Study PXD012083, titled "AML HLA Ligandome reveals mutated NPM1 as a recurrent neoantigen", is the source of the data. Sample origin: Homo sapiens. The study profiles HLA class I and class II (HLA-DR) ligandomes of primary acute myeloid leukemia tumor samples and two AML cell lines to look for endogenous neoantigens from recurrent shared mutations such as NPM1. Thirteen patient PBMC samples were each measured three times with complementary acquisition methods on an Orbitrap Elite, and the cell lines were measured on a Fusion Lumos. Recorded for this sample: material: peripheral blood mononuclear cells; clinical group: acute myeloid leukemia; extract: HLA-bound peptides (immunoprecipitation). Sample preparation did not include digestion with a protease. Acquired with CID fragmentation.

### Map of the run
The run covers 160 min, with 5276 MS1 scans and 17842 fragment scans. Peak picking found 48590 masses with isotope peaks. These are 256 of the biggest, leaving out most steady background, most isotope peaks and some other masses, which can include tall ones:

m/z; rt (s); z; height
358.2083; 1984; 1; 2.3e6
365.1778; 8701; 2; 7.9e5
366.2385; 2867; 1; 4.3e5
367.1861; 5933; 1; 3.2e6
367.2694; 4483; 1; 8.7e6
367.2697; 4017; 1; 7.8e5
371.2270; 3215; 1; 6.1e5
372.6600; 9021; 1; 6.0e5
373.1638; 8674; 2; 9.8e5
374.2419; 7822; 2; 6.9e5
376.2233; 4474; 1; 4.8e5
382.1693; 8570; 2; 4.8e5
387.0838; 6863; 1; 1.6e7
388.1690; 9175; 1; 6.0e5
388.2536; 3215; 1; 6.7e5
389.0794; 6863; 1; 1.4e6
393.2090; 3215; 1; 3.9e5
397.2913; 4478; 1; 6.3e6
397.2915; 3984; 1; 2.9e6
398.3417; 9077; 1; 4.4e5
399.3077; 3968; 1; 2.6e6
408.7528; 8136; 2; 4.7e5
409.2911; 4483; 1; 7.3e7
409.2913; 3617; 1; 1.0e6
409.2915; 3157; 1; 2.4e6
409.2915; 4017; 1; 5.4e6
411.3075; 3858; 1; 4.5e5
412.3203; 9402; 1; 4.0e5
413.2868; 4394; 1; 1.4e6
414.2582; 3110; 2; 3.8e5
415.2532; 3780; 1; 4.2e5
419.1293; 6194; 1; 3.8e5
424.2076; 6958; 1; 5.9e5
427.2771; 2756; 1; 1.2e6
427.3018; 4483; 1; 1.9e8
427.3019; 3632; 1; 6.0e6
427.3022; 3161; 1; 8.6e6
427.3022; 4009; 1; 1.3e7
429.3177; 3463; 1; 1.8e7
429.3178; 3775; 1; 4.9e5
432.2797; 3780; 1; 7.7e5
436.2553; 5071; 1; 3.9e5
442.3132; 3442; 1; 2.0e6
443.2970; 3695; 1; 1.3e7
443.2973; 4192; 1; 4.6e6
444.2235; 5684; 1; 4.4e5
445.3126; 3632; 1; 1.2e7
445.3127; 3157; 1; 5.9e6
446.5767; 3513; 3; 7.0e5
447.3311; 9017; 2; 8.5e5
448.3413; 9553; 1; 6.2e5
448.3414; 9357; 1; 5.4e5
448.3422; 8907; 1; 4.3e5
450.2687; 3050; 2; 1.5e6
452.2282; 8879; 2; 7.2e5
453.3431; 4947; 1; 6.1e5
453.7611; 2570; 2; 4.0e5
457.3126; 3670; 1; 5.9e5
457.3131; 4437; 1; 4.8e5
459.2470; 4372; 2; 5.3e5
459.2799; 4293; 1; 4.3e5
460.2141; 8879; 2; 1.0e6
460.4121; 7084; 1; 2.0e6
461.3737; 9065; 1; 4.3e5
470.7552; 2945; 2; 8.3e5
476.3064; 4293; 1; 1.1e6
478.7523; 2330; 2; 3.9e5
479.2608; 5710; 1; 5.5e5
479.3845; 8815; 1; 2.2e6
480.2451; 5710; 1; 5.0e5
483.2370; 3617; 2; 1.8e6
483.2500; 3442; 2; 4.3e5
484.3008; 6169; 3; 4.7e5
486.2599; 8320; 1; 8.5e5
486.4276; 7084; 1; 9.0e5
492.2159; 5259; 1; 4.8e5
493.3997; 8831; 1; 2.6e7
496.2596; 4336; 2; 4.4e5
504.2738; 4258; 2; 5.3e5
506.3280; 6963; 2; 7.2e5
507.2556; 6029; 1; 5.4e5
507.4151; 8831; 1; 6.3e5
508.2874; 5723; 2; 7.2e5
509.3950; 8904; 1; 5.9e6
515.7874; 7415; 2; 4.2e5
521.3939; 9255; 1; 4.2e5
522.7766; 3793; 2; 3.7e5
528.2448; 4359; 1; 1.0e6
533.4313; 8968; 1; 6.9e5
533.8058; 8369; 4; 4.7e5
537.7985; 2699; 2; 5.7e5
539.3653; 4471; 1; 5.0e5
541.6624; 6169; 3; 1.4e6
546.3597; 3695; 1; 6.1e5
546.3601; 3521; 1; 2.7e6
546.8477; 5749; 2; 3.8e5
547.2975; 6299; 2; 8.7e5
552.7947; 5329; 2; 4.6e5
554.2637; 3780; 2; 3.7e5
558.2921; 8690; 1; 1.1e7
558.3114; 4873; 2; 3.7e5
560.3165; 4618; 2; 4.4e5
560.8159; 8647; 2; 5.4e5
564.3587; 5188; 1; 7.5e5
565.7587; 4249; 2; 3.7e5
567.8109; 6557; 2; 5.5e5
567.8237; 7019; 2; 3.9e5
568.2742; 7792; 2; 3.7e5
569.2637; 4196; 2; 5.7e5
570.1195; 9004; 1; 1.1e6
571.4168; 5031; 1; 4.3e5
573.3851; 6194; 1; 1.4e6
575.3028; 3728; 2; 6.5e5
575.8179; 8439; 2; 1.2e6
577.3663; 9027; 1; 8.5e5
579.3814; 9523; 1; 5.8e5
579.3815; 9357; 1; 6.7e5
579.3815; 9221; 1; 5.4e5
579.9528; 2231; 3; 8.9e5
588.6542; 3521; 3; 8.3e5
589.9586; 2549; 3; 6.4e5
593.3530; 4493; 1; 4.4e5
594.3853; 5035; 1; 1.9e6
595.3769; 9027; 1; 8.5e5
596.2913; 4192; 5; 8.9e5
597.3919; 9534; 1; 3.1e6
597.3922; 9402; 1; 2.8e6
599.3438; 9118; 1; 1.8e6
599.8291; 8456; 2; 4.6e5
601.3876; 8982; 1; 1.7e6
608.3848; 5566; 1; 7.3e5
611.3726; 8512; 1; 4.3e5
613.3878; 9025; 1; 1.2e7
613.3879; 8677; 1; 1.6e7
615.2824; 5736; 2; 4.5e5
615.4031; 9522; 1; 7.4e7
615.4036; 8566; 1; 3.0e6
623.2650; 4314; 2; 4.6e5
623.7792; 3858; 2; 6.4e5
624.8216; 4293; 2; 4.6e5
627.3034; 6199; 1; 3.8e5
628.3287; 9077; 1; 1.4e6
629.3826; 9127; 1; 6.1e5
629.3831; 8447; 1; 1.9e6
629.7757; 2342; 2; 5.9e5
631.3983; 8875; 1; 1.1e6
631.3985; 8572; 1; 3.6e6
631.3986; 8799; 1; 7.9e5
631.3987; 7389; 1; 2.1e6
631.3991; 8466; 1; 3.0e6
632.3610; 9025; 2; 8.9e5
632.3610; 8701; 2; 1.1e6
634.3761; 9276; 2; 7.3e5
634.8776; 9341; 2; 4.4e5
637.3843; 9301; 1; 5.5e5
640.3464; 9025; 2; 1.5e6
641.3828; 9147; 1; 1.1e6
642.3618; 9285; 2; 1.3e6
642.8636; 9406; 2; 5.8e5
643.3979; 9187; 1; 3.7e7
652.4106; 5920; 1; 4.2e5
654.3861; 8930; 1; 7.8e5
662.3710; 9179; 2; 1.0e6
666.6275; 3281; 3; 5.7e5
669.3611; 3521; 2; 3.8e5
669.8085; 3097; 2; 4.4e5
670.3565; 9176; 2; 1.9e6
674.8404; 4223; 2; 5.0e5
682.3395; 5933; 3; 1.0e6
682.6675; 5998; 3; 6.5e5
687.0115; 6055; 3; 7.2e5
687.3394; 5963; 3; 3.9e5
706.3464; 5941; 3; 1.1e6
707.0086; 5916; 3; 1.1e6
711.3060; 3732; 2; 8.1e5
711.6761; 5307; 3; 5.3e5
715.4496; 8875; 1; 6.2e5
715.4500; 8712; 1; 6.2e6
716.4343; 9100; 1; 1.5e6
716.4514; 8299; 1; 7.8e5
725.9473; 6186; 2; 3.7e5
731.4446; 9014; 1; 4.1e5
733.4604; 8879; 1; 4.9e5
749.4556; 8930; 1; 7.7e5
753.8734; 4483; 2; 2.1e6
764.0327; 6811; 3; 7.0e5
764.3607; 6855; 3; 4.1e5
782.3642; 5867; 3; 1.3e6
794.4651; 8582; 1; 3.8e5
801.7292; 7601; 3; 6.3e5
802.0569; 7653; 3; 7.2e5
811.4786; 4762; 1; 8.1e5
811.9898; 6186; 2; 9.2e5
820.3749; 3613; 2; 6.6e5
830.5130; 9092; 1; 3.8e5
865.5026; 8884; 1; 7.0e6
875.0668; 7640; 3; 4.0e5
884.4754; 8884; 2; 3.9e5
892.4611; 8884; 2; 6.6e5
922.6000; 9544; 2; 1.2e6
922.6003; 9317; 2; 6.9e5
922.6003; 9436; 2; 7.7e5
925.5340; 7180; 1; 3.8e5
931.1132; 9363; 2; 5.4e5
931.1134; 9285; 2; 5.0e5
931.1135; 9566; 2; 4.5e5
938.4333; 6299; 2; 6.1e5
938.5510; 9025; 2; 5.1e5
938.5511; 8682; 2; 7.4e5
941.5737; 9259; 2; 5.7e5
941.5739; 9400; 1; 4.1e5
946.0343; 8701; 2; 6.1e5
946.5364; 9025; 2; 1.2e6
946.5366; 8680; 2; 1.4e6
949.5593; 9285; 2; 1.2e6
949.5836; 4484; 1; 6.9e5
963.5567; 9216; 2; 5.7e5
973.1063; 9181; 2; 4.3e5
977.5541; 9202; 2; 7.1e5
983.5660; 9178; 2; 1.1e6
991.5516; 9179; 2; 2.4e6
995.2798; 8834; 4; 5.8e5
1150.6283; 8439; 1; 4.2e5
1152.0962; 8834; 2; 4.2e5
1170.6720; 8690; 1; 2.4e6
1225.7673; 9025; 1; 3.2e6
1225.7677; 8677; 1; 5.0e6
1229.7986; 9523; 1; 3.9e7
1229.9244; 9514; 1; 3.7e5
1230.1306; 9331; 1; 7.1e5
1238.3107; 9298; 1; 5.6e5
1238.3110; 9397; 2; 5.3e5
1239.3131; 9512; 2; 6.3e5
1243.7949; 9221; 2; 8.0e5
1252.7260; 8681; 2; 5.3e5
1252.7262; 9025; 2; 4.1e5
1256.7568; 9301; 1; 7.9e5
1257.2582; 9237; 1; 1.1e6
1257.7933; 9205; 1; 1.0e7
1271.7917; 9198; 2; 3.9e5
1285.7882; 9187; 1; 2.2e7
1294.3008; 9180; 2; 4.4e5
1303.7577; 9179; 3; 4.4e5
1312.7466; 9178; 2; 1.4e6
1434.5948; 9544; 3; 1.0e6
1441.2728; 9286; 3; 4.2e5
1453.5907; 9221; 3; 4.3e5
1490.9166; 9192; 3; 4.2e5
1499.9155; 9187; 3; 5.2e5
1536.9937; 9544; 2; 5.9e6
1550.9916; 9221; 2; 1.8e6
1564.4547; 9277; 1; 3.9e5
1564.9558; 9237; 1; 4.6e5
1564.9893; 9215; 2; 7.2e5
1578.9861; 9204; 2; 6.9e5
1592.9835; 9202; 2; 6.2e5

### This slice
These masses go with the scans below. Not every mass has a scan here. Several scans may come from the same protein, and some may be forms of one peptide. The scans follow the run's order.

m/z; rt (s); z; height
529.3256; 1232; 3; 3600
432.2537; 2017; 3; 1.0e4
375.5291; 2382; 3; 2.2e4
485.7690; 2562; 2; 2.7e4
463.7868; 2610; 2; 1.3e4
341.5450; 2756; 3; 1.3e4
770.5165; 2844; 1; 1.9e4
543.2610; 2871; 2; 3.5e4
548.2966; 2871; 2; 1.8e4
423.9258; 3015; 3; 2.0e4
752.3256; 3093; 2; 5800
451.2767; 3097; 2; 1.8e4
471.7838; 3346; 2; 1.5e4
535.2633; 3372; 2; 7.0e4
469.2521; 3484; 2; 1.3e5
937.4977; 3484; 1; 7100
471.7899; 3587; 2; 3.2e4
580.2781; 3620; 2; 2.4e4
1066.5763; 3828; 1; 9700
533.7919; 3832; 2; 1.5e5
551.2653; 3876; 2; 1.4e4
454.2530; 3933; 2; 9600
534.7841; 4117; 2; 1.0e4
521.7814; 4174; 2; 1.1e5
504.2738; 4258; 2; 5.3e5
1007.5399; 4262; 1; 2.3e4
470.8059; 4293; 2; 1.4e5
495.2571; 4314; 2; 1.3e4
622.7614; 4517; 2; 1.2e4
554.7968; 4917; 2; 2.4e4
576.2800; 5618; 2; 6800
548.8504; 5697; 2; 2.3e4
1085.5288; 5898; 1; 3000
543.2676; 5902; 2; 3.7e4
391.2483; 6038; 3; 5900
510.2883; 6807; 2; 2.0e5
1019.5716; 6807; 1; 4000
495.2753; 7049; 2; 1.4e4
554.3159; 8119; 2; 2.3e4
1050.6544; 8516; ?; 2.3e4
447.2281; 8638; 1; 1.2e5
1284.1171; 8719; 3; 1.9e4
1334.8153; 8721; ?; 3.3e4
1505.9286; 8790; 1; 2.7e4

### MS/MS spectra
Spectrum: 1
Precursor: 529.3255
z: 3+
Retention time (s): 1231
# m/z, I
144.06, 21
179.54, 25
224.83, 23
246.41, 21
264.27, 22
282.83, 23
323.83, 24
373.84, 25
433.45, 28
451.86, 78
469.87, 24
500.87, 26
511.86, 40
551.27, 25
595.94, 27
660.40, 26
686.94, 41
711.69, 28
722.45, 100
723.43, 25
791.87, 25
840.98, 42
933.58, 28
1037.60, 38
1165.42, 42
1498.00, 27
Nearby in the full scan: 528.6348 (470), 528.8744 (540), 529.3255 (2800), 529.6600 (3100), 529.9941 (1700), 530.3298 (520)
Likeliest peptide: unidentified

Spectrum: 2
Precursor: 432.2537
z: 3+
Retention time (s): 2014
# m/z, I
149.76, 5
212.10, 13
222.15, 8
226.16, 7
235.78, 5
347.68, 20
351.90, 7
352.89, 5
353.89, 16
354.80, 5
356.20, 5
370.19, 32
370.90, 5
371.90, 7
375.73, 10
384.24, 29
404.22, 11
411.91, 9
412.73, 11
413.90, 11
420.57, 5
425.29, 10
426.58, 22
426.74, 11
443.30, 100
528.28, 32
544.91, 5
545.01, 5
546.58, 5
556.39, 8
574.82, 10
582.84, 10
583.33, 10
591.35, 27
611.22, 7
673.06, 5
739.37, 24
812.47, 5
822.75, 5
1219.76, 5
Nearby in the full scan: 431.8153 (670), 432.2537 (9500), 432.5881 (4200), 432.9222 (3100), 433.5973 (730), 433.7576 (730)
Likeliest peptide: (ac)-AAKSQPNIPKAK [probable]
From: 7-dehydrocholesterol reductase (DHCR7, Q9UBM7)
Labelled peaks:
212.10: internal PN
222.15: y(4)²⁺
226.16: internal PK
370.19: b(7)²⁺
375.73: y(7)-NH3²⁺
384.24: y(7)²⁺
425.29: y(4)-H2O
426.58: parent-NH3³⁺
426.74: b(8)²⁺
443.30: y(4)
528.28: b(5)
556.39: y(5)
574.82: b(11)²⁺
582.84: y(11)-NH3²⁺
591.35: y(11)²⁺
739.37: b(7)

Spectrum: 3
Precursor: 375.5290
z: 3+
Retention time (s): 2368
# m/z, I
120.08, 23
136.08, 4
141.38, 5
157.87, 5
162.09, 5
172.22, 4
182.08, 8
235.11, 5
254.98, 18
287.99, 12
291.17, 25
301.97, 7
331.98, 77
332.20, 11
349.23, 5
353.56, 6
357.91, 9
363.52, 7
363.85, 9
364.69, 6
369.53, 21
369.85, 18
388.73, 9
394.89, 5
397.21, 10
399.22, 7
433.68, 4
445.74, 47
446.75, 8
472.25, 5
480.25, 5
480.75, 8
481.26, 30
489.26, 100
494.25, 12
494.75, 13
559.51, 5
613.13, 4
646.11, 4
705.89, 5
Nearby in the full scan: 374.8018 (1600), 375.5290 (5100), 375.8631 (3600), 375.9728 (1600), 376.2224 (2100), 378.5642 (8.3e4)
Likeliest peptide: FSDKLHSKY [probable]
From: Lysine-specific demethylase RSBN1L (RSBN1L, Q6PCB5)
Labelled peaks:
120.08: F immonium
136.08: Y immonium
182.08: y(1)
235.11: b(2)
364.69: b(6)²⁺
369.53: parent-H2O³⁺
369.85: parent-NH3³⁺
397.21: y(3)
445.74: y(7)²⁺
472.25: b(8)²⁺
480.25: y(8)-H2O²⁺
480.75: y(8)-NH3²⁺
489.26: y(8)²⁺

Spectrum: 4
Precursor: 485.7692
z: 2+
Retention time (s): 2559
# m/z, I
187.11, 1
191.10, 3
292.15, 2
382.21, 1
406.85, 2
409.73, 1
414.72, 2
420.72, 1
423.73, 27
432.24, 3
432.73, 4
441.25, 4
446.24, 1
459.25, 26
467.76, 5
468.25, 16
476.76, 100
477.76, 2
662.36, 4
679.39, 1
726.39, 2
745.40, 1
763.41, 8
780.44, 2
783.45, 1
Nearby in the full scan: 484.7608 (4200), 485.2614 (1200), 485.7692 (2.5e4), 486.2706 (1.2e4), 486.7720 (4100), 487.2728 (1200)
Likeliest peptide: QPRPSLTTA [confident]
From: Ras-related protein Rab-44 (RAB44, Q7Z6P3)
Labelled peaks:
191.10: y(2)
292.15: y(3)
382.21: b(3)
432.24: b(8)-H2O²⁺
432.73: b(8)-NH3²⁺
441.25: b(8)²⁺
476.76: parent-H2O²⁺
662.36: b(6)-NH3
679.39: b(6)
763.41: b(7)-NH3
780.44: b(7)

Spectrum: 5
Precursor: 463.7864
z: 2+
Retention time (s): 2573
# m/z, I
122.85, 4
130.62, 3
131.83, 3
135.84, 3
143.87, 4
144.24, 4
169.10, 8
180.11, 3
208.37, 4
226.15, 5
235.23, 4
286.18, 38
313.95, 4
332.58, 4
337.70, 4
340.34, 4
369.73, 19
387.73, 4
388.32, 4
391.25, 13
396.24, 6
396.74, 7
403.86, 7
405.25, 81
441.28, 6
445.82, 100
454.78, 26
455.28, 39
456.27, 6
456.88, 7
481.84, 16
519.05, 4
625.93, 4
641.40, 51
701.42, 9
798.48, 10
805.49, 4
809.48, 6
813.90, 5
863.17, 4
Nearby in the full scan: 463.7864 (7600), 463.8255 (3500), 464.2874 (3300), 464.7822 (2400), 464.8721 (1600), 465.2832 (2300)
Likeliest peptide: KPKSSLPAV [confident]
From: Actin-binding protein WASF2 (WASF2, Q9Y6W5)
Labelled peaks:
169.10: internal PA
226.15: b(2)
286.18: y(3)
369.73: b(7)²⁺
396.24: b(8)-H2O²⁺
396.74: b(8)-NH3²⁺
405.25: b(8)²⁺
441.28: b(4)
454.78: parent-H2O²⁺
455.28: parent-NH3²⁺
641.40: b(6)
701.42: y(7)
798.48: y(8)
809.48: b(8)

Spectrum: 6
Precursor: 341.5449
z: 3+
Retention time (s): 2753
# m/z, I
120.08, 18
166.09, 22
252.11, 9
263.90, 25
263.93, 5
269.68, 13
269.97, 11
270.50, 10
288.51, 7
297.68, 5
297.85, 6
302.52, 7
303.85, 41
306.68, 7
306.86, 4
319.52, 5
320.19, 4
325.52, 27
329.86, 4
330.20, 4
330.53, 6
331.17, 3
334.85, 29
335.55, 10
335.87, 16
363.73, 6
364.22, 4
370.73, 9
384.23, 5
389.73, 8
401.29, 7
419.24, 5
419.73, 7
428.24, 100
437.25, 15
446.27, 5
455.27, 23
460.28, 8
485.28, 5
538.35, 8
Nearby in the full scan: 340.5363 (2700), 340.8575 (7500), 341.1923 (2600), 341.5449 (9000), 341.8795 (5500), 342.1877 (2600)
Likeliest peptide: NRLTHRLL [probable]
From: Cytoplasmic FMR1-interacting protein 2 (CYFIP2, Q96F07)
Labelled peaks:
269.68: y(4)²⁺
335.55: parent-H2O³⁺
335.87: parent-NH3³⁺
384.23: b(3)
389.73: b(6)²⁺
401.29: y(3)
446.27: b(7)²⁺
485.28: b(4)
538.35: y(4)

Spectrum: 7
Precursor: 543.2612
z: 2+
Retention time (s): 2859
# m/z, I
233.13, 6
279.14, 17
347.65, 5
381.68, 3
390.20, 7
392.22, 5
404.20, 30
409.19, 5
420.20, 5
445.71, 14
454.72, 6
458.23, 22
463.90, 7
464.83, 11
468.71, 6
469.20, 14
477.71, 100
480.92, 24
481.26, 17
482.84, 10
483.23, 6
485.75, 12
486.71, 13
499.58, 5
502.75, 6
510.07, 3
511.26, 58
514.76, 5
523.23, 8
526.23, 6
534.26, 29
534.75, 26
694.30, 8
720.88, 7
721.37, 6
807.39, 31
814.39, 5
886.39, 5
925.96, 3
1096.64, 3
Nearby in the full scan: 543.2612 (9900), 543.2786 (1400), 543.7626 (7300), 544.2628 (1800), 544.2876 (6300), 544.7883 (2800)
Likeliest peptide: DRHNGNIM(ox)L [confident]
From: Phosphatidylinositol 4-kinase alpha (PI4KA, P42356) (or a close relative)
Labelled peaks:
279.14: y(2)
347.65: b(6)²⁺
392.22: y(3)
404.20: b(7)²⁺
409.19: b(3)
468.71: b(8)-H2O²⁺
469.20: b(8)-NH3²⁺
477.71: b(8)²⁺
485.75: y(8)²⁺
511.26: parent-CH4SO²⁺
523.23: b(4)
534.26: parent-H2O²⁺
534.75: parent-NH3²⁺
694.30: b(6)
807.39: b(7)
814.39: y(7)

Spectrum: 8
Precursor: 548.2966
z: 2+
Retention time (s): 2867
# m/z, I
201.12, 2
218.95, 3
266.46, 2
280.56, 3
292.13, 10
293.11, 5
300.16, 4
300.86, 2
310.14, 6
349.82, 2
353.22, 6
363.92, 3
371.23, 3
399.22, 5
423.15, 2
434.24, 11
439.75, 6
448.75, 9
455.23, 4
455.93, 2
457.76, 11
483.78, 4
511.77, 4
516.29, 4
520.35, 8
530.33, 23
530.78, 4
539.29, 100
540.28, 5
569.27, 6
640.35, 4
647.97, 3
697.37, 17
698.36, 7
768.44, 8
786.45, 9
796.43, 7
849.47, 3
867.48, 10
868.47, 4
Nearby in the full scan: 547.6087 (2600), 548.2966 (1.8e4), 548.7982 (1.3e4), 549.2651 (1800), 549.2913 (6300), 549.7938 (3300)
Likeliest peptide: EVAVKMKQY [confident]
From: DNA-dependent protein kinase catalytic subunit (PRKDC, P78527)
Labelled peaks:
201.12: a(2)
292.13: y(2)-H2O
293.11: y(2)-NH3
300.16: b(3)
310.14: y(2)
371.23: a(4)
399.22: b(4)
434.24: y(7)²⁺
448.75: b(8)-H2O²⁺
457.76: b(8)²⁺
483.78: y(8)²⁺
539.29: parent-H2O²⁺
569.27: y(4)
640.35: b(6)-H2O
697.37: y(5)
768.44: b(7)-H2O
786.45: b(7)
796.43: y(6)
867.48: y(7)

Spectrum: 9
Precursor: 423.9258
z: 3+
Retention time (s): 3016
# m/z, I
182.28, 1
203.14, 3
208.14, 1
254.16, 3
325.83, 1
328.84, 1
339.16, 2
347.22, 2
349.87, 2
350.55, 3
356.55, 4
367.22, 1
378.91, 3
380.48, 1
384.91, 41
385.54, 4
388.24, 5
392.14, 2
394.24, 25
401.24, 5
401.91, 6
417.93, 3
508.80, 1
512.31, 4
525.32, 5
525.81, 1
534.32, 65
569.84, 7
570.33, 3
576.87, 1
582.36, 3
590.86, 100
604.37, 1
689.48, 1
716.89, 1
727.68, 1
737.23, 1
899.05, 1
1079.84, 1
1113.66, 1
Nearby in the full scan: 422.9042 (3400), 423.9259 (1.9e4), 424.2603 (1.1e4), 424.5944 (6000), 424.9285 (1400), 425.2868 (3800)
Likeliest peptide: RPKTVRDTLLA [confident]
From: Interferon regulatory factor 2-binding protein 2 (IRF2BP2, Q7Z5L9)
Labelled peaks:
203.14: y(2)
254.16: b(2)
394.24: y(7)²⁺
417.93: parent-H2O³⁺
508.80: y(9)²⁺
525.32: b(9)-H2O²⁺
525.81: b(9)-NH3²⁺
534.32: b(9)²⁺
582.36: b(10)-NH3²⁺
590.86: b(10)²⁺
1113.66: y(10)

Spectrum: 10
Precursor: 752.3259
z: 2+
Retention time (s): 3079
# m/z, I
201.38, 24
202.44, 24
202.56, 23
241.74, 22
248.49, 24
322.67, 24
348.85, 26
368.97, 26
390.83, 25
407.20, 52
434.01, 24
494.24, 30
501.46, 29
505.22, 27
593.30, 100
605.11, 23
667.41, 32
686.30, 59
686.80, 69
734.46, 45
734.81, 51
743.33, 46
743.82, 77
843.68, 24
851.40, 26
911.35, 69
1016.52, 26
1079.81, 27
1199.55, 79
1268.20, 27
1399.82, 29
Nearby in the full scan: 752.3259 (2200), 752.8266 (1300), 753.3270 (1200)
Likeliest peptide: SYRSVGGSGGGSFGDN [probable]
From: Prelamin-A/C (LMNA, P02545)
Labelled peaks:
407.20: b(3)
494.24: b(4)
593.30: b(5)
686.30: b(15)²⁺
686.80: b(15)²⁺+i
743.33: parent-H2O²⁺
743.82: parent-NH3²⁺
851.40: b(9)
911.35: y(11)
1199.55: b(13)

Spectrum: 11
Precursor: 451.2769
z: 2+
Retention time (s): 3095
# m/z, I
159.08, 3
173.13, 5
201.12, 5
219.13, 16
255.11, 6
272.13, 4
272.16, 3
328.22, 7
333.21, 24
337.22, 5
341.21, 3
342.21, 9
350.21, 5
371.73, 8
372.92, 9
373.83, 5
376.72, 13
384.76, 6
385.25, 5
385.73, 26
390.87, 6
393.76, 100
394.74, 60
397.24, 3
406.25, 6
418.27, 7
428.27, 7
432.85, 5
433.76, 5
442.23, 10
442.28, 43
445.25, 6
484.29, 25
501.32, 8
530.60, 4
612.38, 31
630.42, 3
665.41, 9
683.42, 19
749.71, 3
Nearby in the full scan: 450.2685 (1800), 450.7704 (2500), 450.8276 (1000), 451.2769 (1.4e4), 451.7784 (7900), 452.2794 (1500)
Likeliest peptide: DRVIKASL [confident]
From: Intraflagellar transport protein 80 homolog (IFT80, Q9P2H3)
Labelled peaks:
159.08: internal AS
201.12: y(2)-H2O
219.13: y(2)
255.11: b(2)-NH3
272.13: b(2)
272.16: y(3)-H2O
333.21: b(6)-H2O²⁺
342.21: b(6)²⁺
376.72: b(7)-H2O²⁺
384.76: y(7)-H2O²⁺
385.25: y(7)-NH3²⁺
385.73: b(7)²⁺
393.76: y(7)²⁺
418.27: y(4)
442.28: parent-H2O²⁺
484.29: b(4)
612.38: b(5)
630.42: y(6)
665.41: b(6)-H2O
683.42: b(6)

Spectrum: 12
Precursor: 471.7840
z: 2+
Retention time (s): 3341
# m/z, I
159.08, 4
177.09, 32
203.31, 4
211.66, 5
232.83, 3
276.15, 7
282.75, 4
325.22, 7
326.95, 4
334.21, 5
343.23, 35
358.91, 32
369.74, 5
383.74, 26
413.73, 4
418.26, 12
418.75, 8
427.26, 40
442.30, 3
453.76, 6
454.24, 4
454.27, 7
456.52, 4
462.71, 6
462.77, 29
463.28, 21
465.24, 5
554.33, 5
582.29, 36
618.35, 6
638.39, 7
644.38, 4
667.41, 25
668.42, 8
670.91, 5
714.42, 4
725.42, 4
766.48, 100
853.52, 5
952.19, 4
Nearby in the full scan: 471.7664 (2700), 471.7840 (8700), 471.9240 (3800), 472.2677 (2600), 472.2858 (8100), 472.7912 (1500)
Likeliest peptide: KPVTQIVSA [confident]
From: M1-specific T cell receptor beta chain (TRB, P0DSE2) (or a close relative)
Labelled peaks:
159.08: y(2)-H2O
177.09: y(2)
276.15: y(3)
325.22: b(3)
334.21: b(6)²⁺
383.74: b(7)²⁺
418.26: b(8)-H2O²⁺
418.75: b(8)-NH3²⁺
427.26: b(8)²⁺
463.28: parent-NH3²⁺
554.33: b(5)
618.35: y(6)
638.39: internal PVTQIV
667.41: b(6)
766.48: b(7)
853.52: b(8)

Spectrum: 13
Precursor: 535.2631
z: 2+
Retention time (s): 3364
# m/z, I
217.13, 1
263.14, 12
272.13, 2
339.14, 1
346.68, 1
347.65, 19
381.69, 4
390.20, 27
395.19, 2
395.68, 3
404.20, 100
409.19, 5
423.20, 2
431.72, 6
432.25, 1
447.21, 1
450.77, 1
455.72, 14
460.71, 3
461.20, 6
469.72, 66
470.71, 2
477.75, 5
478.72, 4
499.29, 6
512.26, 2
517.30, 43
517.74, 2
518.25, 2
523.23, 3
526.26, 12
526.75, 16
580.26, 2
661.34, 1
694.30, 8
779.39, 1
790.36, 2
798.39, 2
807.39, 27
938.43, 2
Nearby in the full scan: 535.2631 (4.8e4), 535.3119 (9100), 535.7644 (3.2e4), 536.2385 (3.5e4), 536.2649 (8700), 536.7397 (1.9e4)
Against scan 7, this peptide measures about 16.00 Da lighter. Shared peaks include scan 7's b(3), b(4), b(6), b(6)²⁺, b(7) and b(7)²⁺. Shifted by that mass, divided by the ion's charge: that scan's b(8)²⁺ to 469.72, y(2) to 263.14, y(7) to 798.39, y(8)²⁺ to 477.75.
Likeliest peptide: DRHNGNIML [confident]
From: Phosphatidylinositol 4-kinase alpha (PI4KA, P42356) (or a close relative)
Labelled peaks:
263.14: y(2)
272.13: b(2)
339.14: b(6)-NH3²⁺
347.65: b(6)²⁺
395.19: b(7)-H2O²⁺
395.68: b(7)-NH3²⁺
404.20: b(7)²⁺
409.19: b(3)
460.71: b(8)-H2O²⁺
461.20: b(8)-NH3²⁺
469.72: b(8)²⁺
477.75: y(8)²⁺
523.23: b(4)
526.26: parent-H2O²⁺
526.75: parent-NH3²⁺
580.26: b(5)
661.34: y(6)
694.30: b(6)
779.39: a(7)
790.36: b(7)-NH3
798.39: y(7)
807.39: b(7)
938.43: b(8)

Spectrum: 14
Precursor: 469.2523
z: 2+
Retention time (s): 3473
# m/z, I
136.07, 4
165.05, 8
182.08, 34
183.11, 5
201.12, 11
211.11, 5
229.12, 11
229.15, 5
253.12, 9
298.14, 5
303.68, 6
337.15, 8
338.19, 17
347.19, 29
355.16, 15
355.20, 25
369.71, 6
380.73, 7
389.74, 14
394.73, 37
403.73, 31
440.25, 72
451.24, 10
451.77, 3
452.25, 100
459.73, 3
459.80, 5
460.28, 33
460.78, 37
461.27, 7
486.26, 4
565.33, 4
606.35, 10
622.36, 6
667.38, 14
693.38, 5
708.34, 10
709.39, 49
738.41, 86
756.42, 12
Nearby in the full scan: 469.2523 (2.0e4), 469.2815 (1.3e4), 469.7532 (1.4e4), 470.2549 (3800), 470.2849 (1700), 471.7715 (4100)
Likeliest peptide: EVSGIKAAY [confident]
From: Prelamin-A/C (LMNA, P02545)
Labelled peaks:
136.07: Y immonium
182.08: y(1)
201.12: a(2)
211.11: b(2)-H2O
229.12: b(2)
253.12: y(2)
298.14: b(3)-H2O
355.16: b(4)-H2O
355.20: y(7)²⁺
369.71: b(8)-H2O²⁺
452.25: y(4)
486.26: b(5)
565.33: y(5)
622.36: y(6)
667.38: b(7)-H2O
709.39: y(7)
738.41: b(8)-H2O
756.42: b(8)

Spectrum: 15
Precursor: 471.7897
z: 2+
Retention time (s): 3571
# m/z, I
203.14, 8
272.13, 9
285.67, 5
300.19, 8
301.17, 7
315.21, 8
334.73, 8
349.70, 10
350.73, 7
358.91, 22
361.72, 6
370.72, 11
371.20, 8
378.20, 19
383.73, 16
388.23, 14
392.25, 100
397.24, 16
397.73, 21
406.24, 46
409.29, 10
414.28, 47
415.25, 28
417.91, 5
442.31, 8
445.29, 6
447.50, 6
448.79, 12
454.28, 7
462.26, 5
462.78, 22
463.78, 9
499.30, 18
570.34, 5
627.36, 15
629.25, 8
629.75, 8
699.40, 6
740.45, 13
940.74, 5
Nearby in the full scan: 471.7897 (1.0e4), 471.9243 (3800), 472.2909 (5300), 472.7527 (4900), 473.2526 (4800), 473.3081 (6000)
Likeliest peptide: DRVKQLAL [confident]
From: RUN domain-containing protein 1 (RUNDC1, Q96C34)
Labelled peaks:
203.14: y(2)
272.13: b(2)
361.72: b(6)-H2O²⁺
370.72: b(6)²⁺
371.20: b(3)
397.24: b(7)-H2O²⁺
397.73: b(7)-NH3²⁺
406.24: b(7)²⁺
414.28: y(7)²⁺
462.78: parent-H2O²⁺
499.30: b(4)
627.36: b(5)
740.45: b(6)

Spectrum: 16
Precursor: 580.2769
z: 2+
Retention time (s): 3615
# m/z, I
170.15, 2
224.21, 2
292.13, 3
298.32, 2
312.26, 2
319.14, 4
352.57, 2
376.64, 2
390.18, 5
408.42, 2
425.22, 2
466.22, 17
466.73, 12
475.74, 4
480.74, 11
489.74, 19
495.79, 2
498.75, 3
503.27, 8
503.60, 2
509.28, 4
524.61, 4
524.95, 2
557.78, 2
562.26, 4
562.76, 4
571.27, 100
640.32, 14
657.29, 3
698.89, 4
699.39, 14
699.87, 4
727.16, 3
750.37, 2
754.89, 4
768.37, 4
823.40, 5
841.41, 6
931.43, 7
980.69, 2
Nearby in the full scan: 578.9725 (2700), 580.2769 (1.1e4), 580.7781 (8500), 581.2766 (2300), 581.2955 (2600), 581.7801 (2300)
Likeliest peptide: EVYQHLAHY [confident]
From: E3 ubiquitin-protein ligase UBR2 (UBR2, Q8IWV8)
Labelled peaks:
292.13: internal YQ
319.14: y(2)
390.18: y(3)
466.22: y(7)²⁺
480.74: b(8)-H2O²⁺
489.74: b(8)²⁺
503.27: y(4)
571.27: parent-H2O²⁺
640.32: y(5)
657.29: b(5)
768.37: y(6)
823.40: b(7)-H2O
841.41: b(7)
931.43: y(7)

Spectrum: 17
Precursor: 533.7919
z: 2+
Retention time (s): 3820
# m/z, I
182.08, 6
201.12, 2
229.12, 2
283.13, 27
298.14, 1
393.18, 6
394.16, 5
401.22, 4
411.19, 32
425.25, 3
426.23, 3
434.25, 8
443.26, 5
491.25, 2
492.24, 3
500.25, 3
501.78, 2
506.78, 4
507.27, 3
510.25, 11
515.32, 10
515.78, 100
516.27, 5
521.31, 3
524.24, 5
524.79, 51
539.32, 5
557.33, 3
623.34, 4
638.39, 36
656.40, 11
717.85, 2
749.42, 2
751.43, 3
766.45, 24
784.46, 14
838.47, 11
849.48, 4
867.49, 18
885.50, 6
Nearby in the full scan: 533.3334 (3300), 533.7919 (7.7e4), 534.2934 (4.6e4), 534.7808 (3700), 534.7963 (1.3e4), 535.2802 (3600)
Likeliest peptide: EVSKIVQTY [confident]
From: Alpha-actinin-1 (ACTN1, P12814)
Labelled peaks:
201.12: a(2)
229.12: b(2)
283.13: y(2)
298.14: b(3)-H2O
393.18: y(3)-H2O
394.16: y(3)-NH3
411.19: y(3)
426.23: b(4)-H2O
434.25: b(8)-H2O²⁺
443.26: b(8)²⁺
492.24: y(4)-H2O
510.25: y(4)
524.79: parent-H2O²⁺
539.32: b(5)-H2O
557.33: b(5)
623.34: y(5)
638.39: b(6)-H2O
656.40: b(6)
751.43: y(6)
766.45: b(7)-H2O
784.46: b(7)
838.47: y(7)
867.49: b(8)-H2O
885.50: b(8)

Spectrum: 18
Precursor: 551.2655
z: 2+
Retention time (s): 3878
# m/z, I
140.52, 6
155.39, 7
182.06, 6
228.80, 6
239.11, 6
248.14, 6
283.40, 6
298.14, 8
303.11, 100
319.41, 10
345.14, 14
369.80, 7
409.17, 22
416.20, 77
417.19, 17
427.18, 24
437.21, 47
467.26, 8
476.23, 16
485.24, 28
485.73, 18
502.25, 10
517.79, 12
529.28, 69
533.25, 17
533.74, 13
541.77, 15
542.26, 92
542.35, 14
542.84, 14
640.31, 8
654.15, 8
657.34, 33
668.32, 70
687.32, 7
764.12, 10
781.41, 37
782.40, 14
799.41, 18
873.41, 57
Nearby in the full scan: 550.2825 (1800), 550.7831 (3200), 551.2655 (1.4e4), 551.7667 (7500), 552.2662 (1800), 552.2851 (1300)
Likeliest peptide: EVSEQILHM(ox) [probable]
From: Capping protein, Arp2/3 and myosin-I linker protein 2 (CARMIL2, Q6F5E8)
Labelled peaks:
239.11: y(2)-CH4SO
298.14: b(3)-H2O
303.11: y(2)
345.14: internal SEQ
416.20: y(3)
427.18: b(4)-H2O
437.21: y(7)²⁺
529.28: y(4)
542.26: parent-H2O²⁺
640.31: y(5)-NH3
657.34: y(5)
668.32: b(6)-H2O
781.41: b(7)-H2O
799.41: b(7)
873.41: y(7)

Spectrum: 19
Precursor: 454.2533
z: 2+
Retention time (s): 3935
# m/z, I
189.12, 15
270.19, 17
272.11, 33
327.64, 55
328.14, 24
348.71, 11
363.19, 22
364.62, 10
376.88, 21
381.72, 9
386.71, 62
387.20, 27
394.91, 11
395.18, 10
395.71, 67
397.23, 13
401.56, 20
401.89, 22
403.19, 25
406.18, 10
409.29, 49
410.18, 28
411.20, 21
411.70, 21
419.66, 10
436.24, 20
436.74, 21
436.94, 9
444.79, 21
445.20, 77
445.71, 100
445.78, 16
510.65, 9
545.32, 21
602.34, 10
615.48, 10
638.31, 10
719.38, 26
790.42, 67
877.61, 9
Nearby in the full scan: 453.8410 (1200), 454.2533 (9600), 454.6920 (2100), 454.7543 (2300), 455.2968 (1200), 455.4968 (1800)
Likeliest peptide: LRFQSSAV [probable]
From: Histone H3.1 (H3C1, P68431) (or a close relative)
Labelled peaks:
189.12: y(2)
270.19: b(2)
363.19: y(4)
386.71: b(7)-H2O²⁺
387.20: b(7)-NH3²⁺
395.71: b(7)²⁺
545.32: b(4)
638.31: y(6)
719.38: b(6)
790.42: b(7)

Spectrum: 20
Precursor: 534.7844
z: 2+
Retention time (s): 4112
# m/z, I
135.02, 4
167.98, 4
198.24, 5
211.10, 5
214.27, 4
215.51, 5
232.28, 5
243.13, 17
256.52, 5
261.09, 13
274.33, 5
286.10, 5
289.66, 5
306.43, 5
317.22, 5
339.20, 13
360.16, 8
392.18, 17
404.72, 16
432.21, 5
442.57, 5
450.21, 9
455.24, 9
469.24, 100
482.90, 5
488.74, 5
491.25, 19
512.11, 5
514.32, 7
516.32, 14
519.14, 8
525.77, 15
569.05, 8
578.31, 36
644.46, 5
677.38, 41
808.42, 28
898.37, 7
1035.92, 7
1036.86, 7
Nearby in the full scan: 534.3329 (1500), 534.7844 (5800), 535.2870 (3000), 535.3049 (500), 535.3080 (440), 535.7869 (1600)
Likeliest peptide: NRHAVVMEL [probable]
From: Serine/threonine-protein kinase RIO2 (RIOK2, Q9BVS4)
Labelled peaks:
243.13: y(2)-H2O
261.09: internal ME
289.66: b(5)²⁺
339.20: b(6)²⁺
360.16: internal VME
392.18: y(3)
404.72: b(7)²⁺
469.24: b(8)²⁺
491.25: y(4)
525.77: parent-H2O²⁺
578.31: b(5)
677.38: b(6)
808.42: b(7)

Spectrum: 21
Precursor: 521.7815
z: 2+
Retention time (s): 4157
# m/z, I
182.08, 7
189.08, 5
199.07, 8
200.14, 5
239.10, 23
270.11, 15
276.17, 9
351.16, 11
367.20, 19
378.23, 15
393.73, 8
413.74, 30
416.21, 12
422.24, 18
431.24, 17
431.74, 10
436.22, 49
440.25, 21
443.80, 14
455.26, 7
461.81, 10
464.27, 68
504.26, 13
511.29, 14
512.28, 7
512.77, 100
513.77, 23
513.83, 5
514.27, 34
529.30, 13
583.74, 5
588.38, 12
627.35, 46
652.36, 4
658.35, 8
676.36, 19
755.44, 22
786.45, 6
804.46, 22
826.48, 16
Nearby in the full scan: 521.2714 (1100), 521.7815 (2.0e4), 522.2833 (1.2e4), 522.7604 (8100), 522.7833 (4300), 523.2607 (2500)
Likeliest peptide: DTAKIFKGY [confident]
From: Nexilin (NEXN, Q0ZGT2)
Labelled peaks:
239.10: y(2)
270.11: b(3)-H2O
276.17: internal FK
367.20: y(3)
378.23: y(6)²⁺
393.73: b(7)-H2O²⁺
413.74: y(7)²⁺
416.21: b(4)
422.24: b(8)-H2O²⁺
431.24: b(8)²⁺
455.26: y(8)-H2O²⁺
464.27: y(8)²⁺
511.29: b(5)-H2O
512.77: parent-H2O²⁺
514.27: y(4)
529.30: b(5)
627.35: y(5)
658.35: b(6)-H2O
676.36: b(6)
755.44: y(6)
786.45: b(7)-H2O
804.46: b(7)
826.48: y(7)

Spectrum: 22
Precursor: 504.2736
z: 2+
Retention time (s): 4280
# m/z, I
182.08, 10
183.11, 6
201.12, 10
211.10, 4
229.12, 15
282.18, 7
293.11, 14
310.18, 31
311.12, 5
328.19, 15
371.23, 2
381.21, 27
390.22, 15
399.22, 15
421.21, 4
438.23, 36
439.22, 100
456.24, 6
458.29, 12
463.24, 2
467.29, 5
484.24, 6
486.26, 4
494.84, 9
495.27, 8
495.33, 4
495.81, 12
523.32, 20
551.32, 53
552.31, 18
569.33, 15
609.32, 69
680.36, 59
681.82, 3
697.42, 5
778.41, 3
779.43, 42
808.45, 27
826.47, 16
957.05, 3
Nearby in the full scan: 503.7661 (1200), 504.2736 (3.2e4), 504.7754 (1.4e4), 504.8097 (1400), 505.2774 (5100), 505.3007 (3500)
Likeliest peptide: EVVAGIKEY [confident]
From: Mortality factor 4-like protein 1 (MORF4L1, Q9UBU8) (or a close relative)
Labelled peaks:
229.12: b(2)
293.11: y(2)-H2O
310.18: b(3)-H2O
311.12: y(2)
328.19: b(3)
371.23: a(4)
381.21: b(4)-H2O
390.22: y(7)²⁺
399.22: b(4)
421.21: y(3)-H2O
438.23: b(5)-H2O
439.22: y(3)
456.24: b(5)
495.27: parent-H2O²⁺
551.32: b(6)-H2O
552.31: y(4)
569.33: b(6)
609.32: y(5)
680.36: y(6)
697.42: b(7)
779.43: y(7)
808.45: b(8)-H2O
826.47: b(8)

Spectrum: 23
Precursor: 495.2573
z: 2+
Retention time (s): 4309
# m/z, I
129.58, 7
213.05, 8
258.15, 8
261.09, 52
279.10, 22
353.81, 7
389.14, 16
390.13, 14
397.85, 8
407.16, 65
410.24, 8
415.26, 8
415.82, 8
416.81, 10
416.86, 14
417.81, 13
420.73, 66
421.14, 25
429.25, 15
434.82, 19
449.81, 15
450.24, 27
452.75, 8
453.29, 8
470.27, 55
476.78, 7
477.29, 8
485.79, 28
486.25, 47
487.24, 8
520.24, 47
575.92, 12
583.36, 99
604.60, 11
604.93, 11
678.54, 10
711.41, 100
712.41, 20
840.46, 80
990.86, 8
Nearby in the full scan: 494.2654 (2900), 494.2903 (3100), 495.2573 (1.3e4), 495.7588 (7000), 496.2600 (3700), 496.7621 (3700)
Likeliest peptide: DRVVIQEM [confident]
From: Replication factor C subunit 3 (RFC3, P40938)
Labelled peaks:
261.09: y(2)-H2O
279.10: y(2)
390.13: y(3)-NH3
407.16: y(3)
420.73: b(7)²⁺
470.27: b(4)
486.25: parent-H2O²⁺
520.24: y(4)
583.36: b(5)
711.41: b(6)
840.46: b(7)

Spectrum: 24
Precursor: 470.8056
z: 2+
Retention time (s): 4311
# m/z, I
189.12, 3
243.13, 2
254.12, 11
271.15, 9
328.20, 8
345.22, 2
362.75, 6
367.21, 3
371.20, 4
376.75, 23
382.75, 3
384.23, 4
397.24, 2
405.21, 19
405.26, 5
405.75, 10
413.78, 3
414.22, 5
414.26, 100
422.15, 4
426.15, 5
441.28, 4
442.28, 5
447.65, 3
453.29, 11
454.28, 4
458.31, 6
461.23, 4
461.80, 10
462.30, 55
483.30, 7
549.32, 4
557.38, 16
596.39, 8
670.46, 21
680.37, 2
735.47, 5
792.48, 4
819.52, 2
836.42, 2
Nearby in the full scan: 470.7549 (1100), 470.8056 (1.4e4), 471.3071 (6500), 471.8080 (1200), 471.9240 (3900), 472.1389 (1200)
Likeliest peptide: NRIVIRGL [confident]
From: Catenin beta-1 (CTNNB1, P35222)
Labelled peaks:
189.12: y(2)
254.12: b(2)-NH3
271.15: b(2)
328.20: y(3)-NH3
345.22: y(3)
367.21: b(3)-NH3
376.75: b(6)²⁺
384.23: b(3)
405.26: b(7)²⁺
413.78: y(7)²⁺
441.28: y(4)-NH3
458.31: y(4)
461.80: parent-H2O²⁺
462.30: parent-NH3²⁺
483.30: b(4)
557.38: y(5)
596.39: b(5)
670.46: y(6)
735.47: b(6)-NH3
792.48: b(7)-NH3

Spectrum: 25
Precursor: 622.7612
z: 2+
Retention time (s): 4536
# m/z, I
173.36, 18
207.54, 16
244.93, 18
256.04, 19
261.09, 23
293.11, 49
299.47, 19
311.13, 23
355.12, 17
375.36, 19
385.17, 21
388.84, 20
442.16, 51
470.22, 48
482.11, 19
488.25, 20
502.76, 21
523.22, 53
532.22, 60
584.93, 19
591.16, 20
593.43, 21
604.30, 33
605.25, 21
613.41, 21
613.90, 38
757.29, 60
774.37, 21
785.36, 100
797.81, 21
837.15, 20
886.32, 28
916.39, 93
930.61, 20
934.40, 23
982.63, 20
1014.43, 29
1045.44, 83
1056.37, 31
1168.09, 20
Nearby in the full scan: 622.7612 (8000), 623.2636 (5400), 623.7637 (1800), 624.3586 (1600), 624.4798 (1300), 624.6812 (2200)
Likeliest peptide: ETKEPSMMEY [confident]
From: Cytoplasmic FMR1-interacting protein 2 (CYFIP2, Q96F07)
Labelled peaks:
261.09: internal ME
293.11: y(2)-H2O
311.13: y(2)
442.16: y(3)
470.22: b(4)-H2O
523.22: b(9)-H2O²⁺
532.22: b(9)²⁺
757.29: y(6)
785.36: b(7)-H2O
886.32: y(7)
916.39: b(8)-H2O
934.40: b(8)
1014.43: y(8)
1045.44: b(9)-H2O

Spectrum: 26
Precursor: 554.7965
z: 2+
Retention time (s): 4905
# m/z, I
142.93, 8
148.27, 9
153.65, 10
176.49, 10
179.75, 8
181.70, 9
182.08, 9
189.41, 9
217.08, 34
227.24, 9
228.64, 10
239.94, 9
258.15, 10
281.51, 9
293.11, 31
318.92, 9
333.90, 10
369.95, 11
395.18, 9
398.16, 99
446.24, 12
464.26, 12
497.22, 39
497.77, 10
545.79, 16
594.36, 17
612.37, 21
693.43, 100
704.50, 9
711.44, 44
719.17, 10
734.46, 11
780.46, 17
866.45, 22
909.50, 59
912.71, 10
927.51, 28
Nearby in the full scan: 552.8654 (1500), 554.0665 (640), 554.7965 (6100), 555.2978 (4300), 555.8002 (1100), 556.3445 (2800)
Likeliest peptide: EIKQIVSEY [confident]
From: Coiled-coil domain-containing protein 93 (CCDC93, Q567U6)
Labelled peaks:
182.08: y(1)
217.08: internal SE
293.11: y(2)-H2O
398.16: y(3)
464.26: b(8)²⁺
497.22: y(4)
545.79: parent-H2O²⁺
594.36: b(5)-H2O
612.37: b(5)
693.43: b(6)-H2O
711.44: b(6)
780.46: b(7)-H2O
866.45: y(7)
909.50: b(8)-H2O
927.51: b(8)

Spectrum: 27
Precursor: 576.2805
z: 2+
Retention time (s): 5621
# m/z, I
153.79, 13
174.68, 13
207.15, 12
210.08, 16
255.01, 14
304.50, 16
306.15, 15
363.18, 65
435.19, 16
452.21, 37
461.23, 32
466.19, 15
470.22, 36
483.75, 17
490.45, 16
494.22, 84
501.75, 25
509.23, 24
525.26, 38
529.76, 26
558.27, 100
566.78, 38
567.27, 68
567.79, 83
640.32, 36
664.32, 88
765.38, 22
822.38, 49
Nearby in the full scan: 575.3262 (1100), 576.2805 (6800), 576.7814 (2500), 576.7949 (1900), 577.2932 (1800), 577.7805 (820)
Likeliest peptide: ETVGTGIMGRM [confident]
From: Type II inositol 1,4,5-trisphosphate 5-phosphatase (INPP5B, P32019)
Labelled peaks:
306.15: y(2)
363.18: y(3)
461.23: y(9)²⁺
470.22: b(5)-H2O
494.22: y(4)
501.75: b(10)²⁺
567.27: parent-H2O²⁺
640.32: b(7)-H2O
664.32: y(6)
765.38: y(7)
822.38: y(8)

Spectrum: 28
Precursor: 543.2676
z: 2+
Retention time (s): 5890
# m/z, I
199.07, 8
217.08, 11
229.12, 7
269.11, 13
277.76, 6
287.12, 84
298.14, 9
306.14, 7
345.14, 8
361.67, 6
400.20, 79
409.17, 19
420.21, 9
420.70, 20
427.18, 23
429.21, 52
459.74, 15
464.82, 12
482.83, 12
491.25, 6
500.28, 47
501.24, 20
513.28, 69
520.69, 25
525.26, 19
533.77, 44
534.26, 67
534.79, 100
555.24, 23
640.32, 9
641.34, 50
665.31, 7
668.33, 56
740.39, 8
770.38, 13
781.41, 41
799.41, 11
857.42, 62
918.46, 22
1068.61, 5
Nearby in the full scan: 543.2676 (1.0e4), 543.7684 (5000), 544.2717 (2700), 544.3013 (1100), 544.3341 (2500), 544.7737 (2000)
Against scan 18, this peptide measures about 16.00 Da lighter. Recurring here: that scan's b(7). Moved by the same mass: that scan's y(2) to 287.12, y(3) to 400.20, y(4) to 513.28, y(5) to 641.34, y(7) to 857.42.
Likeliest peptide: EVSEQILHM [confident]
From: Capping protein, Arp2/3 and myosin-I linker protein 2 (CARMIL2, Q6F5E8)
Labelled peaks:
229.12: b(2)
269.11: y(2)-H2O
287.12: y(2)
298.14: b(3)-H2O
345.14: internal SEQ
400.20: y(3)
420.21: y(7)-H2O²⁺
420.70: y(7)-NH3²⁺
427.18: b(4)-H2O
429.21: y(7)²⁺
459.74: b(8)-H2O²⁺
513.28: y(4)
534.26: parent-H2O²⁺
555.24: b(5)-H2O
641.34: y(5)
668.33: b(6)-H2O
770.38: y(6)
781.41: b(7)-H2O
799.41: b(7)
857.42: y(7)
918.46: b(8)-H2O

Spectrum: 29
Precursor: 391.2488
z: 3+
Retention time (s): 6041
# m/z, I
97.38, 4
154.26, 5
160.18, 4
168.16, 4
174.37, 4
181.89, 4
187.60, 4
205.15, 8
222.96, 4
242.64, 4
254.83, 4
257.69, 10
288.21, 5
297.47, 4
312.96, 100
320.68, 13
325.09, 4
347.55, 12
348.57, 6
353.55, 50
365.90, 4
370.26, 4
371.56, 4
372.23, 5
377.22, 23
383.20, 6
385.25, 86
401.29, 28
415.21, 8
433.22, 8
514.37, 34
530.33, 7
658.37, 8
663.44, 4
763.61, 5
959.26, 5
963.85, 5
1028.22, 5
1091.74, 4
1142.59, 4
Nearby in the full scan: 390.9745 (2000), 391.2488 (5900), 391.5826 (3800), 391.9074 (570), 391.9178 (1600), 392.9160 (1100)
Likeliest peptide: ERFPKLLRL [probable]
From: Nuclear RNA export factor 1 (NXF1, Q9UBU9)
Labelled peaks:
257.69: y(4)²⁺
288.21: y(2)
320.68: b(5)-H2O²⁺
370.26: y(6)²⁺
377.22: b(6)-H2O²⁺
385.25: parent-H2O³⁺
401.29: y(3)
415.21: b(3)-H2O
433.22: b(3)
514.37: y(4)
658.37: b(5)

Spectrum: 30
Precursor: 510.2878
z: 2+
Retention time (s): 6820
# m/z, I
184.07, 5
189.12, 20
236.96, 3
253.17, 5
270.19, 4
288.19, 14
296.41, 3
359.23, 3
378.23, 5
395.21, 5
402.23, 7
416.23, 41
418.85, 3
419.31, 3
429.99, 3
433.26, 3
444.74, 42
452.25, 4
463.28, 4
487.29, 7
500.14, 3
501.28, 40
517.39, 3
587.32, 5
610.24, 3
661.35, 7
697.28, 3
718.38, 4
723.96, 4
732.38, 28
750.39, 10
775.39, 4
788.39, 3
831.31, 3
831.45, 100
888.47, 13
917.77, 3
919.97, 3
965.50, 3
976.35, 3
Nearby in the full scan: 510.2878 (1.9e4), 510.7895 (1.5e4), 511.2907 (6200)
Likeliest peptide: LRYPMAVGL [confident]
From: Large ribosomal subunit protein eL36 (RPL36, Q9Y3U8)
Labelled peaks:
253.17: b(2)-NH3
270.19: b(2)
288.19: y(3)
359.23: y(4)
416.23: b(7)²⁺
433.26: b(3)
444.74: b(8)²⁺
501.28: parent-H2O²⁺
587.32: y(6)
661.35: b(5)
732.38: b(6)
750.39: y(7)
831.45: b(7)
888.47: b(8)

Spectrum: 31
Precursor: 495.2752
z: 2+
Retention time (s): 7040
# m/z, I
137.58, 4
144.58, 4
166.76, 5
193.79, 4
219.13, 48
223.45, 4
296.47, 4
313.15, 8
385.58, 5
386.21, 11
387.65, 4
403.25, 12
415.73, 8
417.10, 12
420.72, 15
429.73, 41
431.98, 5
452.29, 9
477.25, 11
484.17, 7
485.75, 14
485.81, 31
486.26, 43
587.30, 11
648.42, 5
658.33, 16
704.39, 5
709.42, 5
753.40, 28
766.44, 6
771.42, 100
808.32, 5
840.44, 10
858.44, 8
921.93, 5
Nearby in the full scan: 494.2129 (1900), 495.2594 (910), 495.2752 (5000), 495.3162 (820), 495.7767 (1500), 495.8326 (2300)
Likeliest peptide: ERMGLAISL [confident]
From: ATP-dependent RNA helicase DDX1 (DDX1, Q92499)
Labelled peaks:
219.13: y(2)
386.21: b(7)²⁺
403.25: y(4)
420.72: b(8)-H2O²⁺
429.73: b(8)²⁺
587.30: b(5)
658.33: b(6)
753.40: b(7)-H2O
771.42: b(7)
840.44: b(8)-H2O
858.44: b(8)

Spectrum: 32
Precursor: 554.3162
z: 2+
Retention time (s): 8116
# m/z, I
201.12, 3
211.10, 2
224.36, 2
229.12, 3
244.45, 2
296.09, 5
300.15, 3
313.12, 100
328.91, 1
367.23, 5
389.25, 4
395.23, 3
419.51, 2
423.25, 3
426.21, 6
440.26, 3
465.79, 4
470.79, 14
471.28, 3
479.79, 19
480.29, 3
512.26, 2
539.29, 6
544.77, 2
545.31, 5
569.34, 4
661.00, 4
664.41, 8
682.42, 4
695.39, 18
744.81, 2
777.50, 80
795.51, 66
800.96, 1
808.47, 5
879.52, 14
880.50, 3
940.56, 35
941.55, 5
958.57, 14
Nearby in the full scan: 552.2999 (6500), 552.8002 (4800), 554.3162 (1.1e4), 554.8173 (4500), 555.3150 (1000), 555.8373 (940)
Likeliest peptide: EVAIRLLYM [confident]
From: Exportin-T (XPOT, O43592)
Labelled peaks:
201.12: a(2)
211.10: b(2)-H2O
229.12: b(2)
300.15: b(3)
313.12: y(2)
389.25: b(7)-H2O²⁺
395.23: b(4)-H2O
426.21: y(3)
440.26: y(7)²⁺
470.79: b(8)-H2O²⁺
471.28: b(8)-NH3²⁺
479.79: b(8)²⁺
539.29: y(4)
545.31: parent-H2O²⁺
569.34: b(5)
664.41: b(6)-H2O
682.42: b(6)
695.39: y(5)
777.50: b(7)-H2O
795.51: b(7)
808.47: y(6)
879.52: y(7)
940.56: b(8)-H2O
941.55: b(8)-NH3
958.57: b(8)

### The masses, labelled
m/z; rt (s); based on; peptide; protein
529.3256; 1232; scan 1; unknown; -
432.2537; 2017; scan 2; (ac)-AAKSQPNIPKAK; DHCR7
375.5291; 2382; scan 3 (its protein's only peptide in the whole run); FSDKLHSKY; RSBN1L (rests on one peptide)
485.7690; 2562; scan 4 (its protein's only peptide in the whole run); QPRPSLTTA; RAB44 (rests on one peptide)
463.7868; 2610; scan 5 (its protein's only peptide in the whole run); KPKSSLPAV; WASF2 (rests on one peptide)
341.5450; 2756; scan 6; NRLTHRLL; CYFIP2
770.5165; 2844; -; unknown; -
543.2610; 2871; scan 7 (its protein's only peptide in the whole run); DRHNGNIM(ox)L; PI4KA (or a close relative) (rests on one peptide)
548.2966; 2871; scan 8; EVAVKMKQY; PRKDC
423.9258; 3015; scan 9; RPKTVRDTLLA; IRF2BP2
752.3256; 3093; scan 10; SYRSVGGSGGGSFGDN; LMNA
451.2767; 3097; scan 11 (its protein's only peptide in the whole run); DRVIKASL; IFT80 (rests on one peptide)
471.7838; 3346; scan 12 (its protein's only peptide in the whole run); KPVTQIVSA; TRB (or a close relative) (rests on one peptide)
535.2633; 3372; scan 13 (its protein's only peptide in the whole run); DRHNGNIML; PI4KA (or a close relative) (rests on one peptide)
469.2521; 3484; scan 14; EVSGIKAAY; LMNA
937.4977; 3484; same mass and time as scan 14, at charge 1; EVSGIKAAY; LMNA
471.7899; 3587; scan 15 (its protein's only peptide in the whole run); DRVKQLAL; RUNDC1 (rests on one peptide)
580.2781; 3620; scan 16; EVYQHLAHY; UBR2
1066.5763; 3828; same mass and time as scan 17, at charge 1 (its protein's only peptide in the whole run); EVSKIVQTY; ACTN1 (rests on one peptide)
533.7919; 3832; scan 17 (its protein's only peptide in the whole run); EVSKIVQTY; ACTN1 (rests on one peptide)
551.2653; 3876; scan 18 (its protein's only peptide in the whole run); EVSEQILHM(ox); CARMIL2 (rests on one peptide)
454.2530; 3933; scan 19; LRFQSSAV; H3C1 (or a close relative)
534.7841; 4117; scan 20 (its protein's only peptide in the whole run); NRHAVVMEL; RIOK2 (rests on one peptide)
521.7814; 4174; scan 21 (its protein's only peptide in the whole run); DTAKIFKGY; NEXN (rests on one peptide)
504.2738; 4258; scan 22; EVVAGIKEY; MORF4L1 (or a close relative)
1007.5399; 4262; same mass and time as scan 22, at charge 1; EVVAGIKEY; MORF4L1 (or a close relative)
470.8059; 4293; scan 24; NRIVIRGL; CTNNB1
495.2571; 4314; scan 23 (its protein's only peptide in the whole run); DRVVIQEM; RFC3 (rests on one peptide)
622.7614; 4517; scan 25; ETKEPSMMEY; CYFIP2
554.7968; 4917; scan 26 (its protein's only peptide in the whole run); EIKQIVSEY; CCDC93 (rests on one peptide)
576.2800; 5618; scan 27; ETVGTGIMGRM; INPP5B
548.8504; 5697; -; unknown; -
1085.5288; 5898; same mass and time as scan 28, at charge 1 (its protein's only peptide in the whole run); EVSEQILHM; CARMIL2 (rests on one peptide)
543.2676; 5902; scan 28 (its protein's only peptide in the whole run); EVSEQILHM; CARMIL2 (rests on one peptide)
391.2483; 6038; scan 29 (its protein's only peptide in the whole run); ERFPKLLRL; NXF1 (rests on one peptide)
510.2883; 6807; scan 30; LRYPMAVGL; RPL36
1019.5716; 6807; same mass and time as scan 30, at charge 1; LRYPMAVGL; RPL36
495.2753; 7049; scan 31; ERMGLAISL; DDX1
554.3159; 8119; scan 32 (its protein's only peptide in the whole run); EVAIRLLYM; XPOT (rests on one peptide)
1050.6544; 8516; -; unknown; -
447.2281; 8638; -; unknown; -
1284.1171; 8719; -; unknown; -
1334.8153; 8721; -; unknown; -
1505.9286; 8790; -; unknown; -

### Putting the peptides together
- Scans 6 and 25: 2 peptides of Cytoplasmic FMR1-interacting protein 2 (CYFIP2, Q96F07). These scans cover residues 678-687 and 829-836 of its 1278 residues.
- Scans 10 and 14: 2 peptides of Prelamin-A/C (LMNA, P02545). These scans cover residues 73-81 and 625-640 of its 664 residues.